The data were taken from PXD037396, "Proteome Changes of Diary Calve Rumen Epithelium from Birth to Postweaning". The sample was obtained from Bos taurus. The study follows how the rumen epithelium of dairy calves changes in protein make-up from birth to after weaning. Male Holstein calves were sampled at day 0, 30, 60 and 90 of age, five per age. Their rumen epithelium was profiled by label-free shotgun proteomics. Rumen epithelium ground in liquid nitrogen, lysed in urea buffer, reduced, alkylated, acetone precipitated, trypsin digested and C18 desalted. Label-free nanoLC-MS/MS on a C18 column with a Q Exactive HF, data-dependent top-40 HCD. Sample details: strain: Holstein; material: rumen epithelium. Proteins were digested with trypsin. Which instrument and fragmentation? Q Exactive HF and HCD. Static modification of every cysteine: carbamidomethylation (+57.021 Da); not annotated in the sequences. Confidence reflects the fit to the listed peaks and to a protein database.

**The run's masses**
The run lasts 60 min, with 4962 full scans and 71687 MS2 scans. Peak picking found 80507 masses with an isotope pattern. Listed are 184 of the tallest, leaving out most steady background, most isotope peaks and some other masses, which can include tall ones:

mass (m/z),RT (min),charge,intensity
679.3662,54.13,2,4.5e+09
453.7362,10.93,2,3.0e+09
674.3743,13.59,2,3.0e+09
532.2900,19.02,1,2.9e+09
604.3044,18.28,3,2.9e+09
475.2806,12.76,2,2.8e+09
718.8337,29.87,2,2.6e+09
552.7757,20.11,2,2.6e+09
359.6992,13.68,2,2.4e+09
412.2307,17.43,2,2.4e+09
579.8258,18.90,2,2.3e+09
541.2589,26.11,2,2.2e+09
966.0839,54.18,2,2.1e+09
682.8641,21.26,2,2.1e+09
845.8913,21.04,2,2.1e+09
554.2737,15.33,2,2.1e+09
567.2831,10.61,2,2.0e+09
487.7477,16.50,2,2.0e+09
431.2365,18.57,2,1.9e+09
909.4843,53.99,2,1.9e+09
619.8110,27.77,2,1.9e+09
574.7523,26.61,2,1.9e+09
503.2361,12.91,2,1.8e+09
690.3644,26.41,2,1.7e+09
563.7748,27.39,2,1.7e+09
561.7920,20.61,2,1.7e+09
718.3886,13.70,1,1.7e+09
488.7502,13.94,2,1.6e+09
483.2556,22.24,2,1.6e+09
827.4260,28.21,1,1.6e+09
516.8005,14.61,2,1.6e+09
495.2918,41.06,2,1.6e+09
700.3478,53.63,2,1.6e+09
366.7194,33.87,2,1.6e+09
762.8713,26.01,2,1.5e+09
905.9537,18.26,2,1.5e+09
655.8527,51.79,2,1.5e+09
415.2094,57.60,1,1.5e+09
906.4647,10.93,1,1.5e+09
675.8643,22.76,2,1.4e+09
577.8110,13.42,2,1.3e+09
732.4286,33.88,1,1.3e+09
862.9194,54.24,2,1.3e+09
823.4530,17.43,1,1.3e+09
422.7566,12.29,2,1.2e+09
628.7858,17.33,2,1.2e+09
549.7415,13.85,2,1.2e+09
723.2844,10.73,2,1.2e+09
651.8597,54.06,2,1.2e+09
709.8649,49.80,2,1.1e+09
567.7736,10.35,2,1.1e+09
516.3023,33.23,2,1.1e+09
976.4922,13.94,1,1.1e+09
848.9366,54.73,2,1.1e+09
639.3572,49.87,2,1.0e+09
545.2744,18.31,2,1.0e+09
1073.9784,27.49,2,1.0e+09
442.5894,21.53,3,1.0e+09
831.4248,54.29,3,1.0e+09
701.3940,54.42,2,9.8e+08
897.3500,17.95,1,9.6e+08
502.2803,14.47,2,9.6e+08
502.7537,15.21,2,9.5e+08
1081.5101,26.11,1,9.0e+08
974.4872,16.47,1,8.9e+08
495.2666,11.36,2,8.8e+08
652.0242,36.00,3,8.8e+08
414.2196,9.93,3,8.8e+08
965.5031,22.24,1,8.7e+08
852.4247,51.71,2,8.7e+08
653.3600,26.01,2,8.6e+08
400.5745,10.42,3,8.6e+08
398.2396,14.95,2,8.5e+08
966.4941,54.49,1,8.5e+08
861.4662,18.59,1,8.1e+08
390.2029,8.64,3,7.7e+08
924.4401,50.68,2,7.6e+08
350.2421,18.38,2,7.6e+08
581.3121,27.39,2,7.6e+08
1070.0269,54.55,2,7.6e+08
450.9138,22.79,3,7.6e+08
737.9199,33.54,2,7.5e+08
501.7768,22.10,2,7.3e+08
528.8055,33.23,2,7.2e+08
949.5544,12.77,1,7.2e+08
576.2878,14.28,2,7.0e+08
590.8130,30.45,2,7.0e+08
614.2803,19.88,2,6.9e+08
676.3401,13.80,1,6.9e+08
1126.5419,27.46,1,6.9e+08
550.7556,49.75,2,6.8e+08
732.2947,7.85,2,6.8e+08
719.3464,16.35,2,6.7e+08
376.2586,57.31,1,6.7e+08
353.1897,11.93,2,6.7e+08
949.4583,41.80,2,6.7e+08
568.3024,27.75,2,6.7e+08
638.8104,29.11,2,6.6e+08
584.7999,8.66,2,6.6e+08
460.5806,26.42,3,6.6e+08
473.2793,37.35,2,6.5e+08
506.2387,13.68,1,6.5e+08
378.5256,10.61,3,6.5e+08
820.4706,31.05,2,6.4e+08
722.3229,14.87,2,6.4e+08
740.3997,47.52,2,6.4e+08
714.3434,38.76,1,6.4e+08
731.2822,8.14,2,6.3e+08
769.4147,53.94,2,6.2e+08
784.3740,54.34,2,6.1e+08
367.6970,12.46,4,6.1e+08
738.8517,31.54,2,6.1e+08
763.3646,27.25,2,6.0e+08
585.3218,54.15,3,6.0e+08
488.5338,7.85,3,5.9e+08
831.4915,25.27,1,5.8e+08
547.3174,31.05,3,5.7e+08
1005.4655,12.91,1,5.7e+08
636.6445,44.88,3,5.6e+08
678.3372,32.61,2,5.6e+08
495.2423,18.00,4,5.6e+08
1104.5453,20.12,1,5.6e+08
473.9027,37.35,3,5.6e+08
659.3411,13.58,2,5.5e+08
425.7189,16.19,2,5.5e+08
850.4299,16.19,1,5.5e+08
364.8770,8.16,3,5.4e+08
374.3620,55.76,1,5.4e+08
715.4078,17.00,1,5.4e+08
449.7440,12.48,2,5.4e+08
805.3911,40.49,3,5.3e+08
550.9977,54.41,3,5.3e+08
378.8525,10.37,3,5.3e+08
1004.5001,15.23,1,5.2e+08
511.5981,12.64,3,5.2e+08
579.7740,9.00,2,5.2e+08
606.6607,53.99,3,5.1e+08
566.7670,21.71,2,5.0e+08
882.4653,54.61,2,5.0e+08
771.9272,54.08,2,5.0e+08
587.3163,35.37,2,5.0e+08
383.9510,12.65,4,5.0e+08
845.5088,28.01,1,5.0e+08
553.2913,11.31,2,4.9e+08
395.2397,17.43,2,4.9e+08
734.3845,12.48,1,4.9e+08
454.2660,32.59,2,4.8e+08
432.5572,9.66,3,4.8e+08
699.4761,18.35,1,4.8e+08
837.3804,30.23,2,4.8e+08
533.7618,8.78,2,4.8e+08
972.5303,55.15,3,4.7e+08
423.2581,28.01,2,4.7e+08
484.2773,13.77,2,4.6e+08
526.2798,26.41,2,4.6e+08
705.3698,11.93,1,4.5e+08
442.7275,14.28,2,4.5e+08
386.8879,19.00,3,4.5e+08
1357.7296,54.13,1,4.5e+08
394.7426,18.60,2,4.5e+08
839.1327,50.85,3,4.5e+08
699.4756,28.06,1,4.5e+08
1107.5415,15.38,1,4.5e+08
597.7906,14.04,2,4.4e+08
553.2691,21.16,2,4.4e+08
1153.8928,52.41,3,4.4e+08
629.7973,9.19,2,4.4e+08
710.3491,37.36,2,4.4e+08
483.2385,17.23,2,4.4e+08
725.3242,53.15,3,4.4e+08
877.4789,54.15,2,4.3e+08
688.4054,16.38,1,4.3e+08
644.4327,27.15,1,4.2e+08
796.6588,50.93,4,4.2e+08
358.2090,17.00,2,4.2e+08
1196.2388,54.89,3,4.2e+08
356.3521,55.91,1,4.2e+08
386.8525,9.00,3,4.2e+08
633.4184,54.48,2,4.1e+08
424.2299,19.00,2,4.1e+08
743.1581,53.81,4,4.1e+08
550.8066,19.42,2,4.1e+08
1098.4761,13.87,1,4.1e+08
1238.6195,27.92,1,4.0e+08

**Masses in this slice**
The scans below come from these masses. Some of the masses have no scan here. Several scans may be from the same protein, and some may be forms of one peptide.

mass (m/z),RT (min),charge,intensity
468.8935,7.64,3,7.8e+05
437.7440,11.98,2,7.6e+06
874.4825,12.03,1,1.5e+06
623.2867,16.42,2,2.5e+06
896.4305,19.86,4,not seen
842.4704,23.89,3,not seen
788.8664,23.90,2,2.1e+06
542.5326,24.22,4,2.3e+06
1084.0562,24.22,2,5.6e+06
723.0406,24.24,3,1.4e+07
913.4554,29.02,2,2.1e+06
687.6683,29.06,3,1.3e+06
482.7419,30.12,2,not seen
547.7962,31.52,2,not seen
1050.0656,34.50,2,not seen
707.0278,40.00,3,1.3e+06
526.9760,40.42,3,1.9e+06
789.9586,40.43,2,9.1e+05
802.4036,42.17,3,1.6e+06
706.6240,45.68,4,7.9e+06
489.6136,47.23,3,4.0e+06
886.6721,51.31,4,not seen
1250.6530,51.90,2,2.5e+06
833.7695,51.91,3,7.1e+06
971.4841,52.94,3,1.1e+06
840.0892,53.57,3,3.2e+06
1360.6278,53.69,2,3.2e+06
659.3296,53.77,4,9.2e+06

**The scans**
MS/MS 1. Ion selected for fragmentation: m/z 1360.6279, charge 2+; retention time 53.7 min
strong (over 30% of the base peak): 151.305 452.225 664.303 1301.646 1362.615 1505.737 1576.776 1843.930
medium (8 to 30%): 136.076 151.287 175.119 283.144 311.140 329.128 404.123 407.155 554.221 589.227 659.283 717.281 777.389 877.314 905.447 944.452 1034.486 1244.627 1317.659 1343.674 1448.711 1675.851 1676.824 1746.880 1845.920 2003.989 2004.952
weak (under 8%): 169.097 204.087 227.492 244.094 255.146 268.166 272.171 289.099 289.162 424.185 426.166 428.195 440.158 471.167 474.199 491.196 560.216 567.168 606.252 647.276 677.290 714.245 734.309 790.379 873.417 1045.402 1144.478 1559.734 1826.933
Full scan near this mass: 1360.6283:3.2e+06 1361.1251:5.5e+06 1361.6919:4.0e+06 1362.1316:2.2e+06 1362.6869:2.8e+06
Leading candidate: YFYDQCPAVAGFGPIEQLPDYNR (high)
Peak assignments:
| m/z | ion |
|---|---|
| 136.076 | immonium Y |
| 169.097 | int(PA) |
| 175.119 | y1 |
| 244.094 | int(DQ) |
| 268.166 | int(PAV) |
| 283.144 | a2 |
| 289.099 | int(QC) |
| 289.162 | y2 |
| 311.140 | b2 |
| 329.128 | int(CPA) |
| 404.123 | int(DQC) |
| 407.155 | int(YDQ) |
| 426.166 | int(FYD) |
| 428.195 | int(CPAV) |
| 452.225 | y3 |
| 474.199 | b3 |
| 554.221 | int(FYDQ) |
| 589.227 | b4 |
| 647.276 | y5-NH3 |
| 664.303 | y5 |
| 717.281 | b5 |
| 777.389 | y6 |
| 877.314 | b6 |
| 905.447 | y7 |
| 1034.486 | y8 |
| 1045.402 | b8 |
| 1144.478 | b9 |
| 1244.627 | y10 |
| 1301.646 | y11 |
| 1448.711 | y12 |
| 1505.737 | y13 |
| 1559.734 | y14-NH3 |
| 1576.776 | y14 |
| 1675.851 | y15 |
| 1746.880 | y16 |
| 1843.930 | y17 |

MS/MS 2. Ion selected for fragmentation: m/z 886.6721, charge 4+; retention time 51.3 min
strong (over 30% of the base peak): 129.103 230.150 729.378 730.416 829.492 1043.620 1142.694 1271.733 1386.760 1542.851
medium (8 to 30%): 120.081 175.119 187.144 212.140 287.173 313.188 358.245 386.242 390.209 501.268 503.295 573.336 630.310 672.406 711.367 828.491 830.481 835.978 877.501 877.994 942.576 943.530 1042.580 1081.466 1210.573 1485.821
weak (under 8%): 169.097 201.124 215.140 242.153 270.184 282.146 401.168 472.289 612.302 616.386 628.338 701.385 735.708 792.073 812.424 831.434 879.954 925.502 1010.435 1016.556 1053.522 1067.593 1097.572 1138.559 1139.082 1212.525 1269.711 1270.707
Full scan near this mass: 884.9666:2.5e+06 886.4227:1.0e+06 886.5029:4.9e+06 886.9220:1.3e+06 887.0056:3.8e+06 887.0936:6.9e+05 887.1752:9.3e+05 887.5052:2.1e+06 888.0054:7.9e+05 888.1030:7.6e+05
Leading candidate: FDDSSIQLFGSGIQPHHCDLTNMDGVVTVTPR (low)
Peak assignments:
| m/z | ion |
|---|---|
| 120.081 | immonium F |
| 175.119 | y1 |
| 287.173 | y5++ |
| 386.242 | y7++ |
| 472.289 | y4 |
| 573.336 | y5 |
| 672.406 | y6 |
| 828.491 | y8 |
| 925.502 | y9-H2O |
| 943.530 | y9 |

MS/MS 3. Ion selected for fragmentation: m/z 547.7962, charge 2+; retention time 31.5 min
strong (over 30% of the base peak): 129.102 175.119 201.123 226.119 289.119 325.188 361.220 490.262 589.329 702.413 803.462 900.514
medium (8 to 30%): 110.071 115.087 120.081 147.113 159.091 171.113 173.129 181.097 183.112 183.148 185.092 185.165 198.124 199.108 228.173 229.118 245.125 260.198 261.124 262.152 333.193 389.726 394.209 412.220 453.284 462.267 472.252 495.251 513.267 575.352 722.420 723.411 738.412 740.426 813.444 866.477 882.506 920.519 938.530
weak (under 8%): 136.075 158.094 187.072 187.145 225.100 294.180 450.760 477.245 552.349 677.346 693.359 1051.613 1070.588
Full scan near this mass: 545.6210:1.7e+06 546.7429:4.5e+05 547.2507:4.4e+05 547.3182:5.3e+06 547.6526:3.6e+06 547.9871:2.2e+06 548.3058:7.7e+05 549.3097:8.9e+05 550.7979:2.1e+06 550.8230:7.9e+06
Leading candidate: DLQYITVSR (high)
Peak assignments:
| m/z | ion |
|---|---|
| 136.075 | immonium Y |
| 158.094 | y1-NH3 |
| 175.119 | y1 |
| 201.123 | a2 |
| 229.118 | b2 |
| 245.125 | y2-NH3 |
| 262.152 | y2 |
| 361.220 | y3 |
| 462.267 | y4 |
| 575.352 | y5 |
| 738.412 | y6 |
| 866.477 | y7 |

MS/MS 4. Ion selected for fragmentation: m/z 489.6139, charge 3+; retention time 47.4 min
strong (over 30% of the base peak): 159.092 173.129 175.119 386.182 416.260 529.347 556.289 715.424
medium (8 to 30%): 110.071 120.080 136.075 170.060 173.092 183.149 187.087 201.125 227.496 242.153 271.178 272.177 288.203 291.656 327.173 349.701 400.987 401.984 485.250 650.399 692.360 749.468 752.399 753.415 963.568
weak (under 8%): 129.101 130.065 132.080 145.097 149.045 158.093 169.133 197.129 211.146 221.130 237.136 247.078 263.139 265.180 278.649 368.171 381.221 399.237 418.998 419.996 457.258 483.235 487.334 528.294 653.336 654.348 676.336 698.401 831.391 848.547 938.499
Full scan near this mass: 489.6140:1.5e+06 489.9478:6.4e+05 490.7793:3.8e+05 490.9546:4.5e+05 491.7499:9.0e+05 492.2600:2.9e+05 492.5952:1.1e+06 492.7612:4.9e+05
Leading candidate: FTHVAPVWLQLR (high)
Peak assignments:
| m/z | ion |
|---|---|
| 110.071 | immonium H |
| 120.080 | immonium F |
| 158.093 | y1-NH3 |
| 159.092 | immonium W |
| 169.133 | int(PV-CO) |
| 175.119 | y1 |
| 197.129 | int(PV) |
| 221.130 | a2 |
| 237.136 | int(HV) |
| 265.180 | y4++ |
| 271.178 | y2-NH3 |
| 278.649 | b5++ |
| 288.203 | y2 |
| 327.173 | b6++ |
| 349.701 | y5-NH3++ |
| 368.171 | b3-H2O |
| 386.182 | b3 |
| 399.237 | y3-NH3 |
| 416.260 | y3 |
| 457.258 | a4 |
| 485.250 | b4 |
| 528.294 | a5 |
| 529.347 | y4 |
| 556.289 | b5 |
| 653.336 | b6 |
| 698.401 | y5-NH3 |
| 715.424 | y5 |
| 752.399 | b7 |
| 938.499 | b8 |
Likely interfering peptide: TVTAMDVVYALKR, charge 3, m/z 489.61; its peaks: b2 201.125, y4 487.334, y5 650.399, y6 749.468, y8 963.568

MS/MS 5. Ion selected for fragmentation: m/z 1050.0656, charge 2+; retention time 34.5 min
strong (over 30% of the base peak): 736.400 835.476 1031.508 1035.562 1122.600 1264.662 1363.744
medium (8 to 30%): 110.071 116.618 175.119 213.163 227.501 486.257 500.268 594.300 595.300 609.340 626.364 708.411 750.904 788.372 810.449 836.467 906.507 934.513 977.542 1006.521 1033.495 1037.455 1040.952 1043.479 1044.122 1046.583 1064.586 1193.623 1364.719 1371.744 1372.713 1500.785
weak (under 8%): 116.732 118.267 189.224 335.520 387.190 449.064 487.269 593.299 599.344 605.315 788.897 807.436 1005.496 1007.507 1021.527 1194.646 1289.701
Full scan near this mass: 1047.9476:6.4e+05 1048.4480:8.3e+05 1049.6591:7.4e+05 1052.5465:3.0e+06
Leading candidate: VLSDALHVAASPQPSPGPSLR (high)
Peak assignments:
| m/z | ion |
|---|---|
| 110.071 | immonium H |
| 175.119 | y1 |
| 213.163 | b2 |
| 387.190 | int(LSDA) |
| 486.257 | b5 |
| 599.344 | b6 |
| 609.340 | y6-NH3 |
| 626.364 | y6 |
| 708.411 | a7 |
| 736.400 | b7 |
| 750.904 | y15++ |
| 807.436 | y16++ |
| 810.449 | y8 |
| 835.476 | b8 |
| 906.507 | b9 |
| 977.542 | b10 |
| 1035.562 | y10 |
| 1046.583 | b11-H2O |
| 1064.586 | b11 |
| 1122.600 | y11 |
| 1193.623 | y12 |
| 1264.662 | y13 |
| 1289.701 | b13 |
| 1363.744 | y14 |
| 1500.785 | y15 |

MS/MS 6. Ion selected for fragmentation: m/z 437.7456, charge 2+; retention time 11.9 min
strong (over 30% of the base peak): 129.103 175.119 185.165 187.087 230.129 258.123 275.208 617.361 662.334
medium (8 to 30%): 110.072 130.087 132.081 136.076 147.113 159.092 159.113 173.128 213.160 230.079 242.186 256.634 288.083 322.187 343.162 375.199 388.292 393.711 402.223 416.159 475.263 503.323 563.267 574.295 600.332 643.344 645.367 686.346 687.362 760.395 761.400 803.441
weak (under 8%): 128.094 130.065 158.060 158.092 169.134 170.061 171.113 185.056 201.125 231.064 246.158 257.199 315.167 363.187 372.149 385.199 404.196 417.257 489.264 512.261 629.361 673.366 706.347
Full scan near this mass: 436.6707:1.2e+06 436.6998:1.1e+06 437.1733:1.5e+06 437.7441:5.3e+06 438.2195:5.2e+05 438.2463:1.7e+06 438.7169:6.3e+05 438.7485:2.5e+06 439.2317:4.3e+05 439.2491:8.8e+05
Leading candidate: AWNDIKK (fairly high)
Peak assignments:
| m/z | ion |
|---|---|
| 129.103 | y1-H2O |
| 130.087 | y1-NH3 |
| 147.113 | y1 |
| 159.092 | immonium W |
| 230.129 | a2 |
| 257.199 | y2-H2O |
| 258.123 | b2 |
| 275.208 | y2 |
| 343.162 | int(NDI) |
| 388.292 | y3 |
| 393.711 | y6-NH3++ |
| 402.223 | y6++ |
| 416.159 | int(WND) |
| 503.323 | y4 |
| 600.332 | y5-NH3 |
| 617.361 | y5 |
| 803.441 | y6 |

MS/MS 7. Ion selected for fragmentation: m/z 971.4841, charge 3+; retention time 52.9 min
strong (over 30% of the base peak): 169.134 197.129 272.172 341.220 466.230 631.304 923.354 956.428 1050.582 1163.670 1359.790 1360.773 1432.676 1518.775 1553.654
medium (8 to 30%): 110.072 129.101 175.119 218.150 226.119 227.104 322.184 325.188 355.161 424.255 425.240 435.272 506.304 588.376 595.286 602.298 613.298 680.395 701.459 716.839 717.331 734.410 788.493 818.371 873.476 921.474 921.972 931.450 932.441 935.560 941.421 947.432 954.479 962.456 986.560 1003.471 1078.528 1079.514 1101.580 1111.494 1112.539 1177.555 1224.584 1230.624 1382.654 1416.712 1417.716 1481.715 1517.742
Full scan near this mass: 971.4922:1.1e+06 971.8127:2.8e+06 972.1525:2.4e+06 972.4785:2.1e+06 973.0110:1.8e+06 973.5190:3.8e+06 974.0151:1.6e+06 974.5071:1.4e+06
Leading candidate: KQDSTAPSSTSSSSSDPVLDFSISLAVAK (fairly high)
Peak assignments:
| m/z | ion |
|---|---|
| 129.101 | y1-H2O |
| 218.150 | y2 |
| 355.161 | b3-NH3 |
| 425.240 | int(DPVL) |
| 588.376 | y6 |
| 613.298 | b6-H2O |
| 631.304 | b6 |
| 680.395 | y13++ |
| 701.459 | y7 |
| 788.493 | y8 |
| 935.560 | y9 |
| 1003.471 | b10 |
| 1050.582 | y10 |
| 1163.670 | y11 |
| 1177.555 | b12 |
| 1359.790 | y13 |
| 1553.654 | b16 |
Likely interfering peptide: AIHIALDCCGLTGVPEQFLTDTCPPK, charge 3, m/z 971.80; its peaks: y3 341.220, b4 435.272, y5 602.298, y7 818.371, y9 1078.528, b11 1224.584, b13 1382.654, y12 1432.676

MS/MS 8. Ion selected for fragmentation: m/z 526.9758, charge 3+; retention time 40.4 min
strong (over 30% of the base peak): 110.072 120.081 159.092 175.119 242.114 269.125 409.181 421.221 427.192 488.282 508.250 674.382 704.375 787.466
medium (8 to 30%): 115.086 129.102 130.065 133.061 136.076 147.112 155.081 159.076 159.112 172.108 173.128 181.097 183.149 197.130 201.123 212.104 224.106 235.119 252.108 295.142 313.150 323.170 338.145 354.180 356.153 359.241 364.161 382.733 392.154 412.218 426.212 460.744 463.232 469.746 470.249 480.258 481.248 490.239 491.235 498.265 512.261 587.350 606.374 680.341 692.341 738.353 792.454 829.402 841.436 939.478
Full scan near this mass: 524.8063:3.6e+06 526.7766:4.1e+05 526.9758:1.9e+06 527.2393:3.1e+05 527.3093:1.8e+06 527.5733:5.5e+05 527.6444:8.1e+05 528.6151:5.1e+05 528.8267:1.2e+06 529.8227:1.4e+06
Leading candidate: KVHQLWLSVEALR (high)
Peak assignments:
| m/z | ion |
|---|---|
| 110.072 | immonium H |
| 159.092 | immonium W |
| 175.119 | y1 |
| 359.241 | y3 |
| 488.282 | y4 |
| 587.350 | y5 |
| 606.374 | b5 |
| 674.382 | y6 |
| 787.466 | y7 |
| 792.454 | b6 |

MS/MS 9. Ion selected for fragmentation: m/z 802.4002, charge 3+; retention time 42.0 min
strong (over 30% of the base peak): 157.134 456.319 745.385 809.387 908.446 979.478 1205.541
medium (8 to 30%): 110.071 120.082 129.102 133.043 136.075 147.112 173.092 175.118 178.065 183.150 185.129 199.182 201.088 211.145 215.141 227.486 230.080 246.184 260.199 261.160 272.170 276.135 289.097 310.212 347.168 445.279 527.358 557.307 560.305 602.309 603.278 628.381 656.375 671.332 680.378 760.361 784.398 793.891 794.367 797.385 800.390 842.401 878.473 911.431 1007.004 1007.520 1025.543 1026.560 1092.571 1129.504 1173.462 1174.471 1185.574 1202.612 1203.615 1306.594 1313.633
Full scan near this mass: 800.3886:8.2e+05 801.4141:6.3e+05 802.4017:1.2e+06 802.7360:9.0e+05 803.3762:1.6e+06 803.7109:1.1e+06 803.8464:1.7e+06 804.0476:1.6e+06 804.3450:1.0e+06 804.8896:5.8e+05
Leading candidate: ALSAVHTPTFCQLAYGQDGQLK (high)
Peak assignments:
| m/z | ion |
|---|---|
| 110.071 | immonium H |
| 120.082 | immonium F |
| 129.102 | y1-H2O |
| 133.043 | immonium C(cam) |
| 136.075 | immonium Y |
| 147.112 | y1 |
| 157.134 | a2 |
| 185.129 | b2 |
| 260.199 | y2 |
| 289.097 | int(CQ) |
| 445.279 | y4 |
| 560.305 | y5 |
| 602.309 | y11-NH3++ |
| 671.332 | y6-NH3 |
| 680.378 | b7 |
| 745.385 | y7 |
| 878.473 | b9 |
| 908.446 | y8 |
| 979.478 | y9 |
| 1025.543 | b10 |
| 1092.571 | y10 |
| 1185.574 | b11 |
| 1202.612 | y11-H2O |
| 1203.615 | y11-H2O isotope |
| 1313.633 | b12 |

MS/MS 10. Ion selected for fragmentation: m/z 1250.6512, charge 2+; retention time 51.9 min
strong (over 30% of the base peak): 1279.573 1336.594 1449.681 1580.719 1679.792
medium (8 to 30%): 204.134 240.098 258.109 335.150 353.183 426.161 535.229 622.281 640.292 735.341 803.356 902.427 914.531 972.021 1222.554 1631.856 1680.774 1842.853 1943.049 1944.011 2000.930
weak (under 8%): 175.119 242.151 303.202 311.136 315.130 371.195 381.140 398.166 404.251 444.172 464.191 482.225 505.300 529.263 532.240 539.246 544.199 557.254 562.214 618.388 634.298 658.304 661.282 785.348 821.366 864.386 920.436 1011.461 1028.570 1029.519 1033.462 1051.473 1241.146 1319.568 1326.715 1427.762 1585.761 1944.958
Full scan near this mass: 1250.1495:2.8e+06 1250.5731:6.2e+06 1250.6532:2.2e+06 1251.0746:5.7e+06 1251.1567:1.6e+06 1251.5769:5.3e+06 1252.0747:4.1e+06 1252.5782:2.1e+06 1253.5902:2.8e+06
Leading candidate: EQADLPTLGFTHFQPAQLTTVGK isolated at M+1 (high)
Peak assignments:
| m/z | ion |
|---|---|
| 204.134 | y2 |
| 240.098 | b2-H2O |
| 258.109 | b2 |
| 303.202 | y3 |
| 311.136 | b3-H2O |
| 315.130 | int(QAD) |
| 404.251 | y4 |
| 426.161 | b4-H2O |
| 444.172 | b4 |
| 505.300 | y5 |
| 529.263 | a5 |
| 539.246 | b5-H2O |
| 557.254 | b5 |
| 618.388 | y6 |
| 914.531 | y9 |
| 972.021 | y18++ |
| 1028.570 | y19++ |
| 1241.146 | precursor-H2O++ |
| 1326.715 | y12 |
| 1427.762 | y13 |
| 1585.761 | b14 |
| 1631.856 | y15 |
| 1943.049 | y18 |

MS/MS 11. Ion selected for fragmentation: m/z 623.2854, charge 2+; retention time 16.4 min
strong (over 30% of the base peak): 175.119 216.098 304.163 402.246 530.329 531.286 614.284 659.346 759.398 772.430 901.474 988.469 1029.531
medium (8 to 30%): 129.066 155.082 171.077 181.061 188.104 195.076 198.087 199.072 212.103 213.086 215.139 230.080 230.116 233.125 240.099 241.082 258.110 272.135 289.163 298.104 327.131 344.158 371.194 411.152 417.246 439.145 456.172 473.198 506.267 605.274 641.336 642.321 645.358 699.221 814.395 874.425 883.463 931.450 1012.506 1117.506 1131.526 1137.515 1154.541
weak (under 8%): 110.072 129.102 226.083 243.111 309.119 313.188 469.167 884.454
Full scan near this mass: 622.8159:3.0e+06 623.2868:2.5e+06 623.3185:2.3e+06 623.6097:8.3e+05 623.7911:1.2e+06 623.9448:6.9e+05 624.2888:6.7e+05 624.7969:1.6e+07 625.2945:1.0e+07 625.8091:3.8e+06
Leading candidate: QEGGDNDLIER (high)
Peak assignments:
| m/z | ion |
|---|---|
| 175.119 | y1 |
| 230.116 | a2 |
| 240.099 | b2-H2O |
| 241.082 | b2-NH3 |
| 258.110 | b2 |
| 298.104 | b3-NH3 |
| 304.163 | y2 |
| 371.194 | y6-H2O++ |
| 417.246 | y3 |
| 469.167 | b5-H2O |
| 530.329 | y4 |
| 614.284 | precursor-H2O++ |
| 645.358 | y5 |
| 699.221 | b7-NH3 |
| 759.398 | y6 |
| 874.425 | y7 |
| 931.450 | y8 |
| 988.469 | y9 |
| 1117.506 | y10 |

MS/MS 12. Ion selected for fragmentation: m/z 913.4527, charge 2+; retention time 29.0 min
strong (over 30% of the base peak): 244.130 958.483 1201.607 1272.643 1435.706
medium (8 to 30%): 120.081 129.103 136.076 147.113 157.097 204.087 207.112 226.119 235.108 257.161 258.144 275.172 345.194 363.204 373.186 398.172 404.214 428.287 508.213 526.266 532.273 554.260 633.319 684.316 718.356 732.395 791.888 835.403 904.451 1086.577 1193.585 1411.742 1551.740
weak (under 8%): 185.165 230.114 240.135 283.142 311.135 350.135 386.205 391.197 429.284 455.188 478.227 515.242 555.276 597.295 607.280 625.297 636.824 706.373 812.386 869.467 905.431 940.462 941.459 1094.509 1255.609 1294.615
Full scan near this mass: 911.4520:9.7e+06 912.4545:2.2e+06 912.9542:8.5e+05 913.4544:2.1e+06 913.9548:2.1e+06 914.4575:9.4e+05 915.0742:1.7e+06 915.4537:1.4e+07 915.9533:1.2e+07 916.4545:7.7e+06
Leading candidate: GVSFYADKPEVTQEQK (high)
Peak assignments:
| m/z | ion |
|---|---|
| 120.081 | immonium F |
| 129.103 | a2 |
| 136.076 | immonium Y |
| 147.113 | y1 |
| 157.097 | b2 |
| 207.112 | int(SF-CO) |
| 226.119 | b3-H2O |
| 230.114 | int(TQ) |
| 235.108 | int(SF) |
| 244.130 | b3 |
| 257.161 | y2-H2O |
| 258.144 | y2-NH3 |
| 275.172 | y2 |
| 350.135 | int(YAD) |
| 363.204 | a4 |
| 373.186 | b4-H2O |
| 386.205 | y3-H2O |
| 391.197 | b4 |
| 398.172 | int(SFY) |
| 404.214 | y3 |
| 478.227 | int(YADK) |
| 515.242 | y4-NH3 |
| 526.266 | a5 |
| 532.273 | y4 |
| 554.260 | b5 |
| 555.276 | int(PEVTQ) |
| 597.295 | b11++ |
| 607.280 | b6-H2O |
| 625.297 | b6 |
| 633.319 | y5 |
| 636.824 | y11++ |
| 684.316 | int(PEVTQE) |
| 718.356 | y12++ |
| 732.395 | y6 |
| 791.888 | y13++ |
| 835.403 | y14++ |
| 904.451 | precursor-H2O++ |
| 940.462 | y8-H2O |
| 941.459 | y8-NH3 |
| 958.483 | y8 |
| 1086.577 | y9 |
| 1094.509 | b10 |
| 1193.585 | b11 |
| 1201.607 | y10 |
| 1255.609 | y11-NH3 |
| 1272.643 | y11 |
| 1294.615 | b12 |
| 1435.706 | y12 |
| 1551.740 | b14 |

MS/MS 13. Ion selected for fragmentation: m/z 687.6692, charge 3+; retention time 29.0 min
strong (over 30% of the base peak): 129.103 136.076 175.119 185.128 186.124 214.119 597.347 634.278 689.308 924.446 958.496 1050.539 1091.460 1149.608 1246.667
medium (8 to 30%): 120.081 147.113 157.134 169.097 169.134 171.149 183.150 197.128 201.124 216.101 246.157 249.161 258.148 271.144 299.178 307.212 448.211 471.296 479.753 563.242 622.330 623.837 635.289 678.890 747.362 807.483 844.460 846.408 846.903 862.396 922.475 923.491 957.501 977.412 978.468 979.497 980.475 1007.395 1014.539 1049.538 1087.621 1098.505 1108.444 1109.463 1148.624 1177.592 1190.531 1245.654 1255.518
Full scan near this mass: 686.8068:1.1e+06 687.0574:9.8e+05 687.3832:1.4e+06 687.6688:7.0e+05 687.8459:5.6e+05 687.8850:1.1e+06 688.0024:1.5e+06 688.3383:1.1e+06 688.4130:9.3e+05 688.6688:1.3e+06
Leading candidate: NVGVSFYADKPEVTQEQK and a sodium ion in place of a proton (+21.982 Da), position not fixed by the fragments (low)
Peak assignments:
| m/z | ion |
|---|---|
| 120.081 | immonium F |
| 129.103 | y1-H2O |
| 136.076 | immonium Y |
| 147.113 | y1 |
| 186.124 | a2 |
| 214.119 | b2 |
| 258.148 | y2-NH3 |
| 271.144 | b3 |
| 479.753 | y8++ |
| 846.408 | y14++ |
| 846.903 | y14++ isotope |
| 924.446 | y16++ |
| 958.496 | y8 |

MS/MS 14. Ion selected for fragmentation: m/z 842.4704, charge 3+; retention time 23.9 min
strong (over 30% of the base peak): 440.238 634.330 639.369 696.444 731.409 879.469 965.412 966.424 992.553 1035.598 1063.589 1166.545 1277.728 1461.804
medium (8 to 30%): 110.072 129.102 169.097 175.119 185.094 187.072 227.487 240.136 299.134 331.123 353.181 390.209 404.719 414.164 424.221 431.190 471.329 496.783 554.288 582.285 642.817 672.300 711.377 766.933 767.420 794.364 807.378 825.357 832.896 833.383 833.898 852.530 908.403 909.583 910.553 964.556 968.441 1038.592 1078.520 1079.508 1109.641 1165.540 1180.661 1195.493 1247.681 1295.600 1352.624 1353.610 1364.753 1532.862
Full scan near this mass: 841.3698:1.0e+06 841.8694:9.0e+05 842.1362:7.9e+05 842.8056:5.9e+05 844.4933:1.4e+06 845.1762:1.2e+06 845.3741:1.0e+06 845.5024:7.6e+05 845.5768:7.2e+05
Leading candidate: TPRPTSAPAIAPSPAAEGGVPGAPVKK isolated at M+1 (high)
Peak assignments:
| m/z | ion |
|---|---|
| 129.102 | y1-H2O |
| 169.097 | int(AP) |
| 185.094 | int(PS) |
| 187.072 | int(EG) |
| 240.136 | int(APA) |
| 353.181 | int(APSP) |
| 404.719 | b8++ |
| 424.221 | int(PSPAA) |
| 440.238 | b9++ |
| 471.329 | y4 |
| 496.783 | b10++ |
| 639.369 | y14++ |
| 696.444 | y7 |
| 711.377 | b7 |
| 731.409 | y16++ |
| 766.933 | y17++ |
| 852.530 | y9 |
| 879.469 | b9 |
| 964.556 | a10 |
| 992.553 | b10 |
| 1035.598 | a11 |
| 1038.592 | y11 |
| 1063.589 | b11 |
| 1109.641 | y12 |
| 1180.661 | y13 |
| 1247.681 | b13 |
| 1277.728 | y14 |
| 1364.753 | y15 |
| 1461.804 | y16 |
| 1532.862 | y17 |

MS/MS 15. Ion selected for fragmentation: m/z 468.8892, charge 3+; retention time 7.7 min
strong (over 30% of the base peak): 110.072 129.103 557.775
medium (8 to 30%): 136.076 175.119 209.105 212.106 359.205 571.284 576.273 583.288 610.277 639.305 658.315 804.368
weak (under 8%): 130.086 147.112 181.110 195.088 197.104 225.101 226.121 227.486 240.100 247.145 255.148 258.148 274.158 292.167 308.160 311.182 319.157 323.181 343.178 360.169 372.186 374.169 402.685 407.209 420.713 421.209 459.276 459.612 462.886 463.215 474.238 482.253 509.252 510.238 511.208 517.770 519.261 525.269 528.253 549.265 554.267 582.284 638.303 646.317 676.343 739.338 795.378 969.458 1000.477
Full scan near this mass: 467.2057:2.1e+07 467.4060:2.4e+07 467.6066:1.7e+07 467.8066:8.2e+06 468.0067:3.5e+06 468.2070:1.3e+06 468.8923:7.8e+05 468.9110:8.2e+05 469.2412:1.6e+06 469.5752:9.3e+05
Leading candidate: HAAACVHSPDSPR (high)
Peak assignments:
| m/z | ion |
|---|---|
| 110.072 | immonium H |
| 175.119 | y1 |
| 181.110 | a2 |
| 209.105 | b2 |
| 255.148 | y2-NH3 |
| 359.205 | y3 |
| 374.169 | b7++ |
| 462.886 | precursor-H2O+++ |
| 463.215 | precursor-NH3+++ |
| 474.238 | y4 |
| 511.208 | b5 |
| 571.284 | y5 |
| 582.284 | a6 |
| 610.277 | b6 |
| 658.315 | y6 |
| 795.378 | y7 |

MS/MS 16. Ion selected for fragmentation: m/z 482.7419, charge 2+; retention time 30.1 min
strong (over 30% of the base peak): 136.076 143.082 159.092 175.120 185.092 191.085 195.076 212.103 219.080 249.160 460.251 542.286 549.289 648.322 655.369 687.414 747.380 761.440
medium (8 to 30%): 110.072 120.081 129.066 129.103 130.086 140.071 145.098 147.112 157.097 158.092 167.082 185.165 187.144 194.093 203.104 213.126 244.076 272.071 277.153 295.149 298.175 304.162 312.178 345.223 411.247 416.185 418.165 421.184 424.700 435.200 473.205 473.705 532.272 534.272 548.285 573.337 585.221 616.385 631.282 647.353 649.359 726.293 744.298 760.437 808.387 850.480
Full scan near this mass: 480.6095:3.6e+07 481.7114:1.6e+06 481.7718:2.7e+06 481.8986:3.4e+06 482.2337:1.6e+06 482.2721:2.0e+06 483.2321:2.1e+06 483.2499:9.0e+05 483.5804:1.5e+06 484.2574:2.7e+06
Leading candidate: GVFEIDER (fairly high)
Peak assignments:
| m/z | ion |
|---|---|
| 120.081 | immonium F |
| 129.103 | a2 |
| 157.097 | b2 |
| 158.092 | y1-NH3 |
| 175.120 | y1 |
| 304.162 | b3 |
| 532.272 | y4 |
| 808.387 | y6 |
Likely interfering peptide: TTLVIMER, charge 2, m/z 481.77; its peaks: b2 203.104, y3 435.200, y4 548.285, y5 647.353, y6 760.437

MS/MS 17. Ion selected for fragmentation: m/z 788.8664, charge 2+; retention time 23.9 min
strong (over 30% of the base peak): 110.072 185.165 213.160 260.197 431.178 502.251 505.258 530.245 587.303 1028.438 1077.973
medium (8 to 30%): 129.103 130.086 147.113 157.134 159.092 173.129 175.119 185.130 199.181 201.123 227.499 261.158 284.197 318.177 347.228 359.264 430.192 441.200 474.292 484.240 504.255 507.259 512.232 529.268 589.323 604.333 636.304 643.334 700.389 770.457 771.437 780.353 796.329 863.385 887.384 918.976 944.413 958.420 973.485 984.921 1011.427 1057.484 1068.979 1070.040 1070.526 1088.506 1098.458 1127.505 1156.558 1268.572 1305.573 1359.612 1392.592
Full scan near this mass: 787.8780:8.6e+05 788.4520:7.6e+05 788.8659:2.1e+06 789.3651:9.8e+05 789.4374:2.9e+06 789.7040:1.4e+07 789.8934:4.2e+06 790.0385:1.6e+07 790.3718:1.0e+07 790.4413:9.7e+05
Leading candidate: LASGCDGSEIPDEVK (high)
Peak assignments:
| m/z | ion |
|---|---|
| 129.103 | y1-H2O |
| 130.086 | y1-NH3 |
| 147.113 | y1 |
| 157.134 | a2 |
| 185.130 | b2 |
| 587.303 | y5 |
| 700.389 | y6 |
| 780.353 | precursor-NH3++ |
| 973.485 | y9 |
| 1088.506 | y10 |
| 1305.573 | y12 |
| 1392.592 | y13 |
Likely interfering peptide: LVVSGADRDGEGLSSQCECSIK, charge 3, m/z 789.70; its peaks: b2 213.160, y2 260.197, y3 347.228, y4 507.259, y5 636.304, y6 796.329, y8 1011.427, y9 1098.458, b12 1156.558

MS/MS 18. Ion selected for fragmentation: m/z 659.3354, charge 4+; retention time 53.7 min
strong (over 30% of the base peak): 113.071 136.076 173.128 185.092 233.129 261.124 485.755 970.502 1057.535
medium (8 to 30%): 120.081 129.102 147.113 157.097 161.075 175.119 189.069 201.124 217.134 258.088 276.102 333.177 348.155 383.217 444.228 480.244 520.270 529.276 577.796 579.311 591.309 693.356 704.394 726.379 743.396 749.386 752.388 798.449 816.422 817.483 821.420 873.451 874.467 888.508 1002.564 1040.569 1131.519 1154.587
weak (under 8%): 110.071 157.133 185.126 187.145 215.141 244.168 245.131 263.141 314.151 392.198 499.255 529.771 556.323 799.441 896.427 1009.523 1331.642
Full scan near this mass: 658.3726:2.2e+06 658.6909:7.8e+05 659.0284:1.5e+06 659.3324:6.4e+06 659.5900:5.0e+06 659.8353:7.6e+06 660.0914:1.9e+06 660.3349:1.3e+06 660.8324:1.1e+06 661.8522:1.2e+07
Leading candidate: GMSISDLADKLSADDLNALIAHAHR (high)
Peak assignments:
| m/z | ion |
|---|---|
| 110.071 | immonium H |
| 161.075 | a2 |
| 175.119 | y1 |
| 189.069 | b2 |
| 258.088 | b3-H2O |
| 276.102 | b3 |
| 383.217 | y3 |
| 520.270 | y4 |
| 591.309 | y5 |
| 704.394 | y6 |
| 743.396 | y14-H2O++ |
| 749.386 | y21+++ |
| 752.388 | y14++ |
| 817.483 | y7 |
| 888.508 | y8 |
| 1002.564 | y9 |

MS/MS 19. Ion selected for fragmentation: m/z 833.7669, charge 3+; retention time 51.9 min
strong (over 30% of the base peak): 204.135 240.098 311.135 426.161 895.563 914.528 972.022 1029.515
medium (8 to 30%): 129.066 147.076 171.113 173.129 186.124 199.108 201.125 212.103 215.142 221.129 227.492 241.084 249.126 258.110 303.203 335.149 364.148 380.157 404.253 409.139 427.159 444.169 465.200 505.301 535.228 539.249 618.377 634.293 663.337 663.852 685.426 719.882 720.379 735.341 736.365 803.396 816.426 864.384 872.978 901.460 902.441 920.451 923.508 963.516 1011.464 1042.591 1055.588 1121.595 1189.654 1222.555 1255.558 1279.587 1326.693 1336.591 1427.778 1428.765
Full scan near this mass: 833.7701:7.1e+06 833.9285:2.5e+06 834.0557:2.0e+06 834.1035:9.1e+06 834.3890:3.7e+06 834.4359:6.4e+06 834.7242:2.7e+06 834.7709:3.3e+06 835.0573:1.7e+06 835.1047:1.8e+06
Leading candidate: EQADLPTLGFTHFQPAQLTTVGK (high)
Peak assignments:
| m/z | ion |
|---|---|
| 171.113 | int(LG) |
| 173.129 | int(TV-CO) |
| 186.124 | y2-H2O |
| 199.108 | int(PT) |
| 201.125 | int(TV) |
| 204.135 | y2 |
| 221.129 | int(FT-CO) |
| 240.098 | b2-H2O |
| 241.084 | b2-NH3 |
| 249.126 | int(FT) |
| 258.110 | b2 |
| 303.203 | y3 |
| 311.135 | b3-H2O |
| 404.253 | y4 |
| 426.161 | b4-H2O |
| 444.169 | b4 |
| 505.301 | y5 |
| 539.249 | b5-H2O |
| 618.377 | y6 |
| 663.852 | y12++ |
| 816.426 | y15++ |
| 872.978 | y16++ |
| 914.528 | y9 |
| 923.508 | y17++ |
| 963.516 | y18-NH3++ |
| 972.022 | y18++ |
| 1042.591 | y10 |
| 1121.595 | y21++ |
| 1189.654 | y11 |
| 1326.693 | y12 |
| 1427.778 | y13 |

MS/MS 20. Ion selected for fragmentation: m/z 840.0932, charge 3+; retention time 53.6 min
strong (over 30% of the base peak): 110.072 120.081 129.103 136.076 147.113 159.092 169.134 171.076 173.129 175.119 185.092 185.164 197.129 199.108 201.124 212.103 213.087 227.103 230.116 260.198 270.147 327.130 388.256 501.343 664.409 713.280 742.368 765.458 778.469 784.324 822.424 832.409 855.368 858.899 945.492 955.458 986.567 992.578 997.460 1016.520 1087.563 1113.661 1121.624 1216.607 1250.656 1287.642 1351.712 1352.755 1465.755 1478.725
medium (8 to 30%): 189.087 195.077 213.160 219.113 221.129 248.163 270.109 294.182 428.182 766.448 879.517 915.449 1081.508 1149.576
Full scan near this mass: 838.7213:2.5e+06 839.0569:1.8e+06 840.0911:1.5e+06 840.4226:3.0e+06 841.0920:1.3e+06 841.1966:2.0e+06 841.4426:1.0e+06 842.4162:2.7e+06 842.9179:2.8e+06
Leading candidate: GTAFVTLLNGEQAEAAISAFHQSR (fairly high)
Peak assignments:
| m/z | ion |
|---|---|
| 110.072 | immonium H |
| 120.081 | immonium F |
| 175.119 | y1 |
| 212.103 | b3-H2O |
| 230.116 | b3 |
| 832.409 | y7 |
| 945.492 | y8 |
| 1016.520 | y9 |
| 1087.563 | y10 |
| 1216.607 | y11 |
| 1287.642 | y12 |

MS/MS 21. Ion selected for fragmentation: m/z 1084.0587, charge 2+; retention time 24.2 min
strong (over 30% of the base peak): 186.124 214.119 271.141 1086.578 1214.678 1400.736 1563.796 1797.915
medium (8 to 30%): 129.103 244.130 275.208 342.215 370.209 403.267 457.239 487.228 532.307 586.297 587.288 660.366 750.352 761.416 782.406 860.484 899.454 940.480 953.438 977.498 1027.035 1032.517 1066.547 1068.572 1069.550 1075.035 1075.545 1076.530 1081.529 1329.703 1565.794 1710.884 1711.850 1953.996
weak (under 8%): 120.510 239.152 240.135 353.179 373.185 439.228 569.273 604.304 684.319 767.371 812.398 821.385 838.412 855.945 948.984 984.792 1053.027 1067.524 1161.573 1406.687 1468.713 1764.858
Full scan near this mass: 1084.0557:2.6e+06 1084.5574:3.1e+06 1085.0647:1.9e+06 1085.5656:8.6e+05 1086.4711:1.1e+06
Leading candidate: NVGVSFYADKPEVTQEQKK (high)
Peak assignments:
| m/z | ion |
|---|---|
| 129.103 | y1-H2O |
| 186.124 | a2 |
| 214.119 | b2 |
| 244.130 | int(DK) |
| 271.141 | b3 |
| 275.208 | y2 |
| 342.215 | a4 |
| 353.179 | b4-NH3 |
| 370.209 | b4 |
| 403.267 | y3 |
| 439.228 | b5-H2O |
| 457.239 | b5 |
| 532.307 | y4 |
| 586.297 | b6-H2O |
| 587.288 | b6-NH3 |
| 604.304 | b6 |
| 660.366 | y5 |
| 684.319 | int(PEVTQE) |
| 750.352 | b7-NH3 |
| 761.416 | y6 |
| 767.371 | b7 |
| 782.406 | y13++ |
| 821.385 | b8-NH3 |
| 838.412 | b8 |
| 855.945 | y14++ |
| 860.484 | y7 |
| 899.454 | y15++ |
| 940.480 | y16-NH3++ |
| 948.984 | y16++ |
| 953.438 | b9 |
| 977.498 | y17++ |
| 1027.035 | y18++ |
| 1068.572 | y9-H2O |
| 1069.550 | y9-NH3 |
| 1075.545 | precursor-NH3++ |
| 1081.529 | b10 |
| 1086.578 | y9 |
| 1161.573 | b11-NH3 |
| 1214.678 | y10 |
| 1329.703 | y11 |
| 1400.736 | y12 |
| 1406.687 | b13 |
| 1563.796 | y13 |
| 1710.884 | y14 |
| 1764.858 | b16 |
| 1797.915 | y15 |
| 1953.996 | y17 |

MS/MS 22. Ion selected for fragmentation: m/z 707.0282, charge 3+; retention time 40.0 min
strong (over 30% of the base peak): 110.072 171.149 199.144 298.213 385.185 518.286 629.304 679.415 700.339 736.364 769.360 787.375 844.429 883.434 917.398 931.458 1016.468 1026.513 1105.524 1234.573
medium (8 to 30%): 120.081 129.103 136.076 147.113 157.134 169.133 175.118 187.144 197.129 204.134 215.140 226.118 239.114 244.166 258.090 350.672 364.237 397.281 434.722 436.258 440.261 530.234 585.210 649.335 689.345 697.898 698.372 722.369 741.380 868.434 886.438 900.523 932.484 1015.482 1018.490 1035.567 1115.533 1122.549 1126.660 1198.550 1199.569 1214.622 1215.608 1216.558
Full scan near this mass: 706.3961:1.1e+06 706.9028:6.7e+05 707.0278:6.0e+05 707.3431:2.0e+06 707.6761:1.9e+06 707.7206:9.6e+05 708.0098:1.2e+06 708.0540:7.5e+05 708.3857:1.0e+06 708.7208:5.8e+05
Leading candidate: LIHVAGNDSTNIFSACASIK isolated at M+1 (fairly high)
Peak assignments:
| m/z | ion |
|---|---|
| 110.072 | immonium H |
| 120.081 | immonium F |
| 129.103 | y1-H2O |
| 147.113 | y1 |
| 364.237 | b3 |
| 649.335 | y6 |
| 736.364 | y7 |
| 883.434 | y8 |
| 886.438 | b17++ |
| 1105.524 | b11-NH3 |
| 1122.549 | b11 |

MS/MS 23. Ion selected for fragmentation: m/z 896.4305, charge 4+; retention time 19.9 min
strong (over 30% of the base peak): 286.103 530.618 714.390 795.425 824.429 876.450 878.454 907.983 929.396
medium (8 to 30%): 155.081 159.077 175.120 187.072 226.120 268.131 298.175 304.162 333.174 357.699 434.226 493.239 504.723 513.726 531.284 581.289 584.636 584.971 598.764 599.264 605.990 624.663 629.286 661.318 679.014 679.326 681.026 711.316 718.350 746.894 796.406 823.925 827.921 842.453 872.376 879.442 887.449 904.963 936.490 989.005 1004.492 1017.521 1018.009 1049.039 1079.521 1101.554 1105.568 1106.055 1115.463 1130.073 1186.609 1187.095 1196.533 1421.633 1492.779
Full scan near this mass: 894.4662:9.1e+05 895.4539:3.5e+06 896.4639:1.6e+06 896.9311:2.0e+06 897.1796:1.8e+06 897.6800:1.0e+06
Leading candidate: no reliable match

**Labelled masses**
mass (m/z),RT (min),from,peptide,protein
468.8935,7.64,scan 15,HAAACVHSPDSPR,CELSR1
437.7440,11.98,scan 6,AWNDIKK,-
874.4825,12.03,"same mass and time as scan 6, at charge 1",AWNDIKK,-
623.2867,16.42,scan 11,QEGGDNDLIER,ADSL
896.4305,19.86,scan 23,not assigned,-
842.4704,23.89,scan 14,TPRPTSAPAIAPSPAAEGGVPGAPVKK isolated at M+1,EPB41
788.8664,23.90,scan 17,LASGCDGSEIPDEVK,non-specific serine/threonine protein kinase (A0AAA9TJD5)
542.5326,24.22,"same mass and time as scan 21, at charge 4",NVGVSFYADKPEVTQEQKK,ORM1
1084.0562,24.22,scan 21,NVGVSFYADKPEVTQEQKK,ORM1
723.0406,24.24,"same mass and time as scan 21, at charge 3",NVGVSFYADKPEVTQEQKK,ORM1
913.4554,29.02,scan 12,GVSFYADKPEVTQEQK,ORM1
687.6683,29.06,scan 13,NVGVSFYADKPEVTQEQK with a sodium ion in place of a proton (+21.982 Da) (unlocalised) (only a guess),"ORM1, if the peptide is right"
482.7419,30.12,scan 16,GVFEIDER,CELSR1
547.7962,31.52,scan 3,DLQYITVSR,AFDN
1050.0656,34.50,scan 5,VLSDALHVAASPQPSPGPSLR,PTGFRN
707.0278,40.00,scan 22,LIHVAGNDSTNIFSACASIK isolated at M+1,ATXN10
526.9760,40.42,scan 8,KVHQLWLSVEALR,IMMT
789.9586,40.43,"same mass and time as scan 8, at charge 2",KVHQLWLSVEALR,IMMT
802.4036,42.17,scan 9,ALSAVHTPTFCQLAYGQDGQLK,RAVER1
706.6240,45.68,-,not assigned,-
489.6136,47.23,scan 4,FTHVAPVWLQLR,CHID1
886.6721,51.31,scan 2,FDDSSIQLFGSGIQPHHCDLTNMDGVVTVTPR (uncertain),"AFDN, if the peptide is right"
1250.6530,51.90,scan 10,EQADLPTLGFTHFQPAQLTTVGK isolated at M+1,ADSL
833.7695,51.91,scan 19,EQADLPTLGFTHFQPAQLTTVGK,ADSL
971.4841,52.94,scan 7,KQDSTAPSSTSSSSSDPVLDFSISLAVAK,NHERF1
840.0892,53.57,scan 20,GTAFVTLLNGEQAEAAISAFHQSR,RAVER1
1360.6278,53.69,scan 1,YFYDQCPAVAGFGPIEQLPDYNR,UQCRC1
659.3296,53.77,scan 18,GMSISDLADKLSADDLNALIAHAHR,a variant or close relative of IMMT

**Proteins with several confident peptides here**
- Scans 8 and 18: 2 peptides of MICOS complex subunit MIC60 (IMMT, F1MXX0) or of its close relatives.
- Scans 9 and 20: 2 peptides of Ribonucleoprotein PTB-binding 1 (RAVER1, A0A3Q1MGH1). These scans cover residues 111-134 and 258-279 of its 772 residues.
- Scans 10, 11 and 19: 2 peptides of Adenylosuccinate lyase (ADSL, A3KN12). These scans cover residues 154-176 and 422-432 of its 490 residues.
- Scans 12 and 21: 2 peptides of Alpha-1-acid glycoprotein (ORM1, Q3SZR3). These scans cover residues 140-158 of its 202 residues. Scan 13 may belong here too.
- Scans 15 and 16: 2 peptides of Cadherin EGF LAG seven-pass G-type receptor 1 (CELSR1, F1N6Y9). These scans cover residues 418-425 and 1938-1950 of its 3045 residues.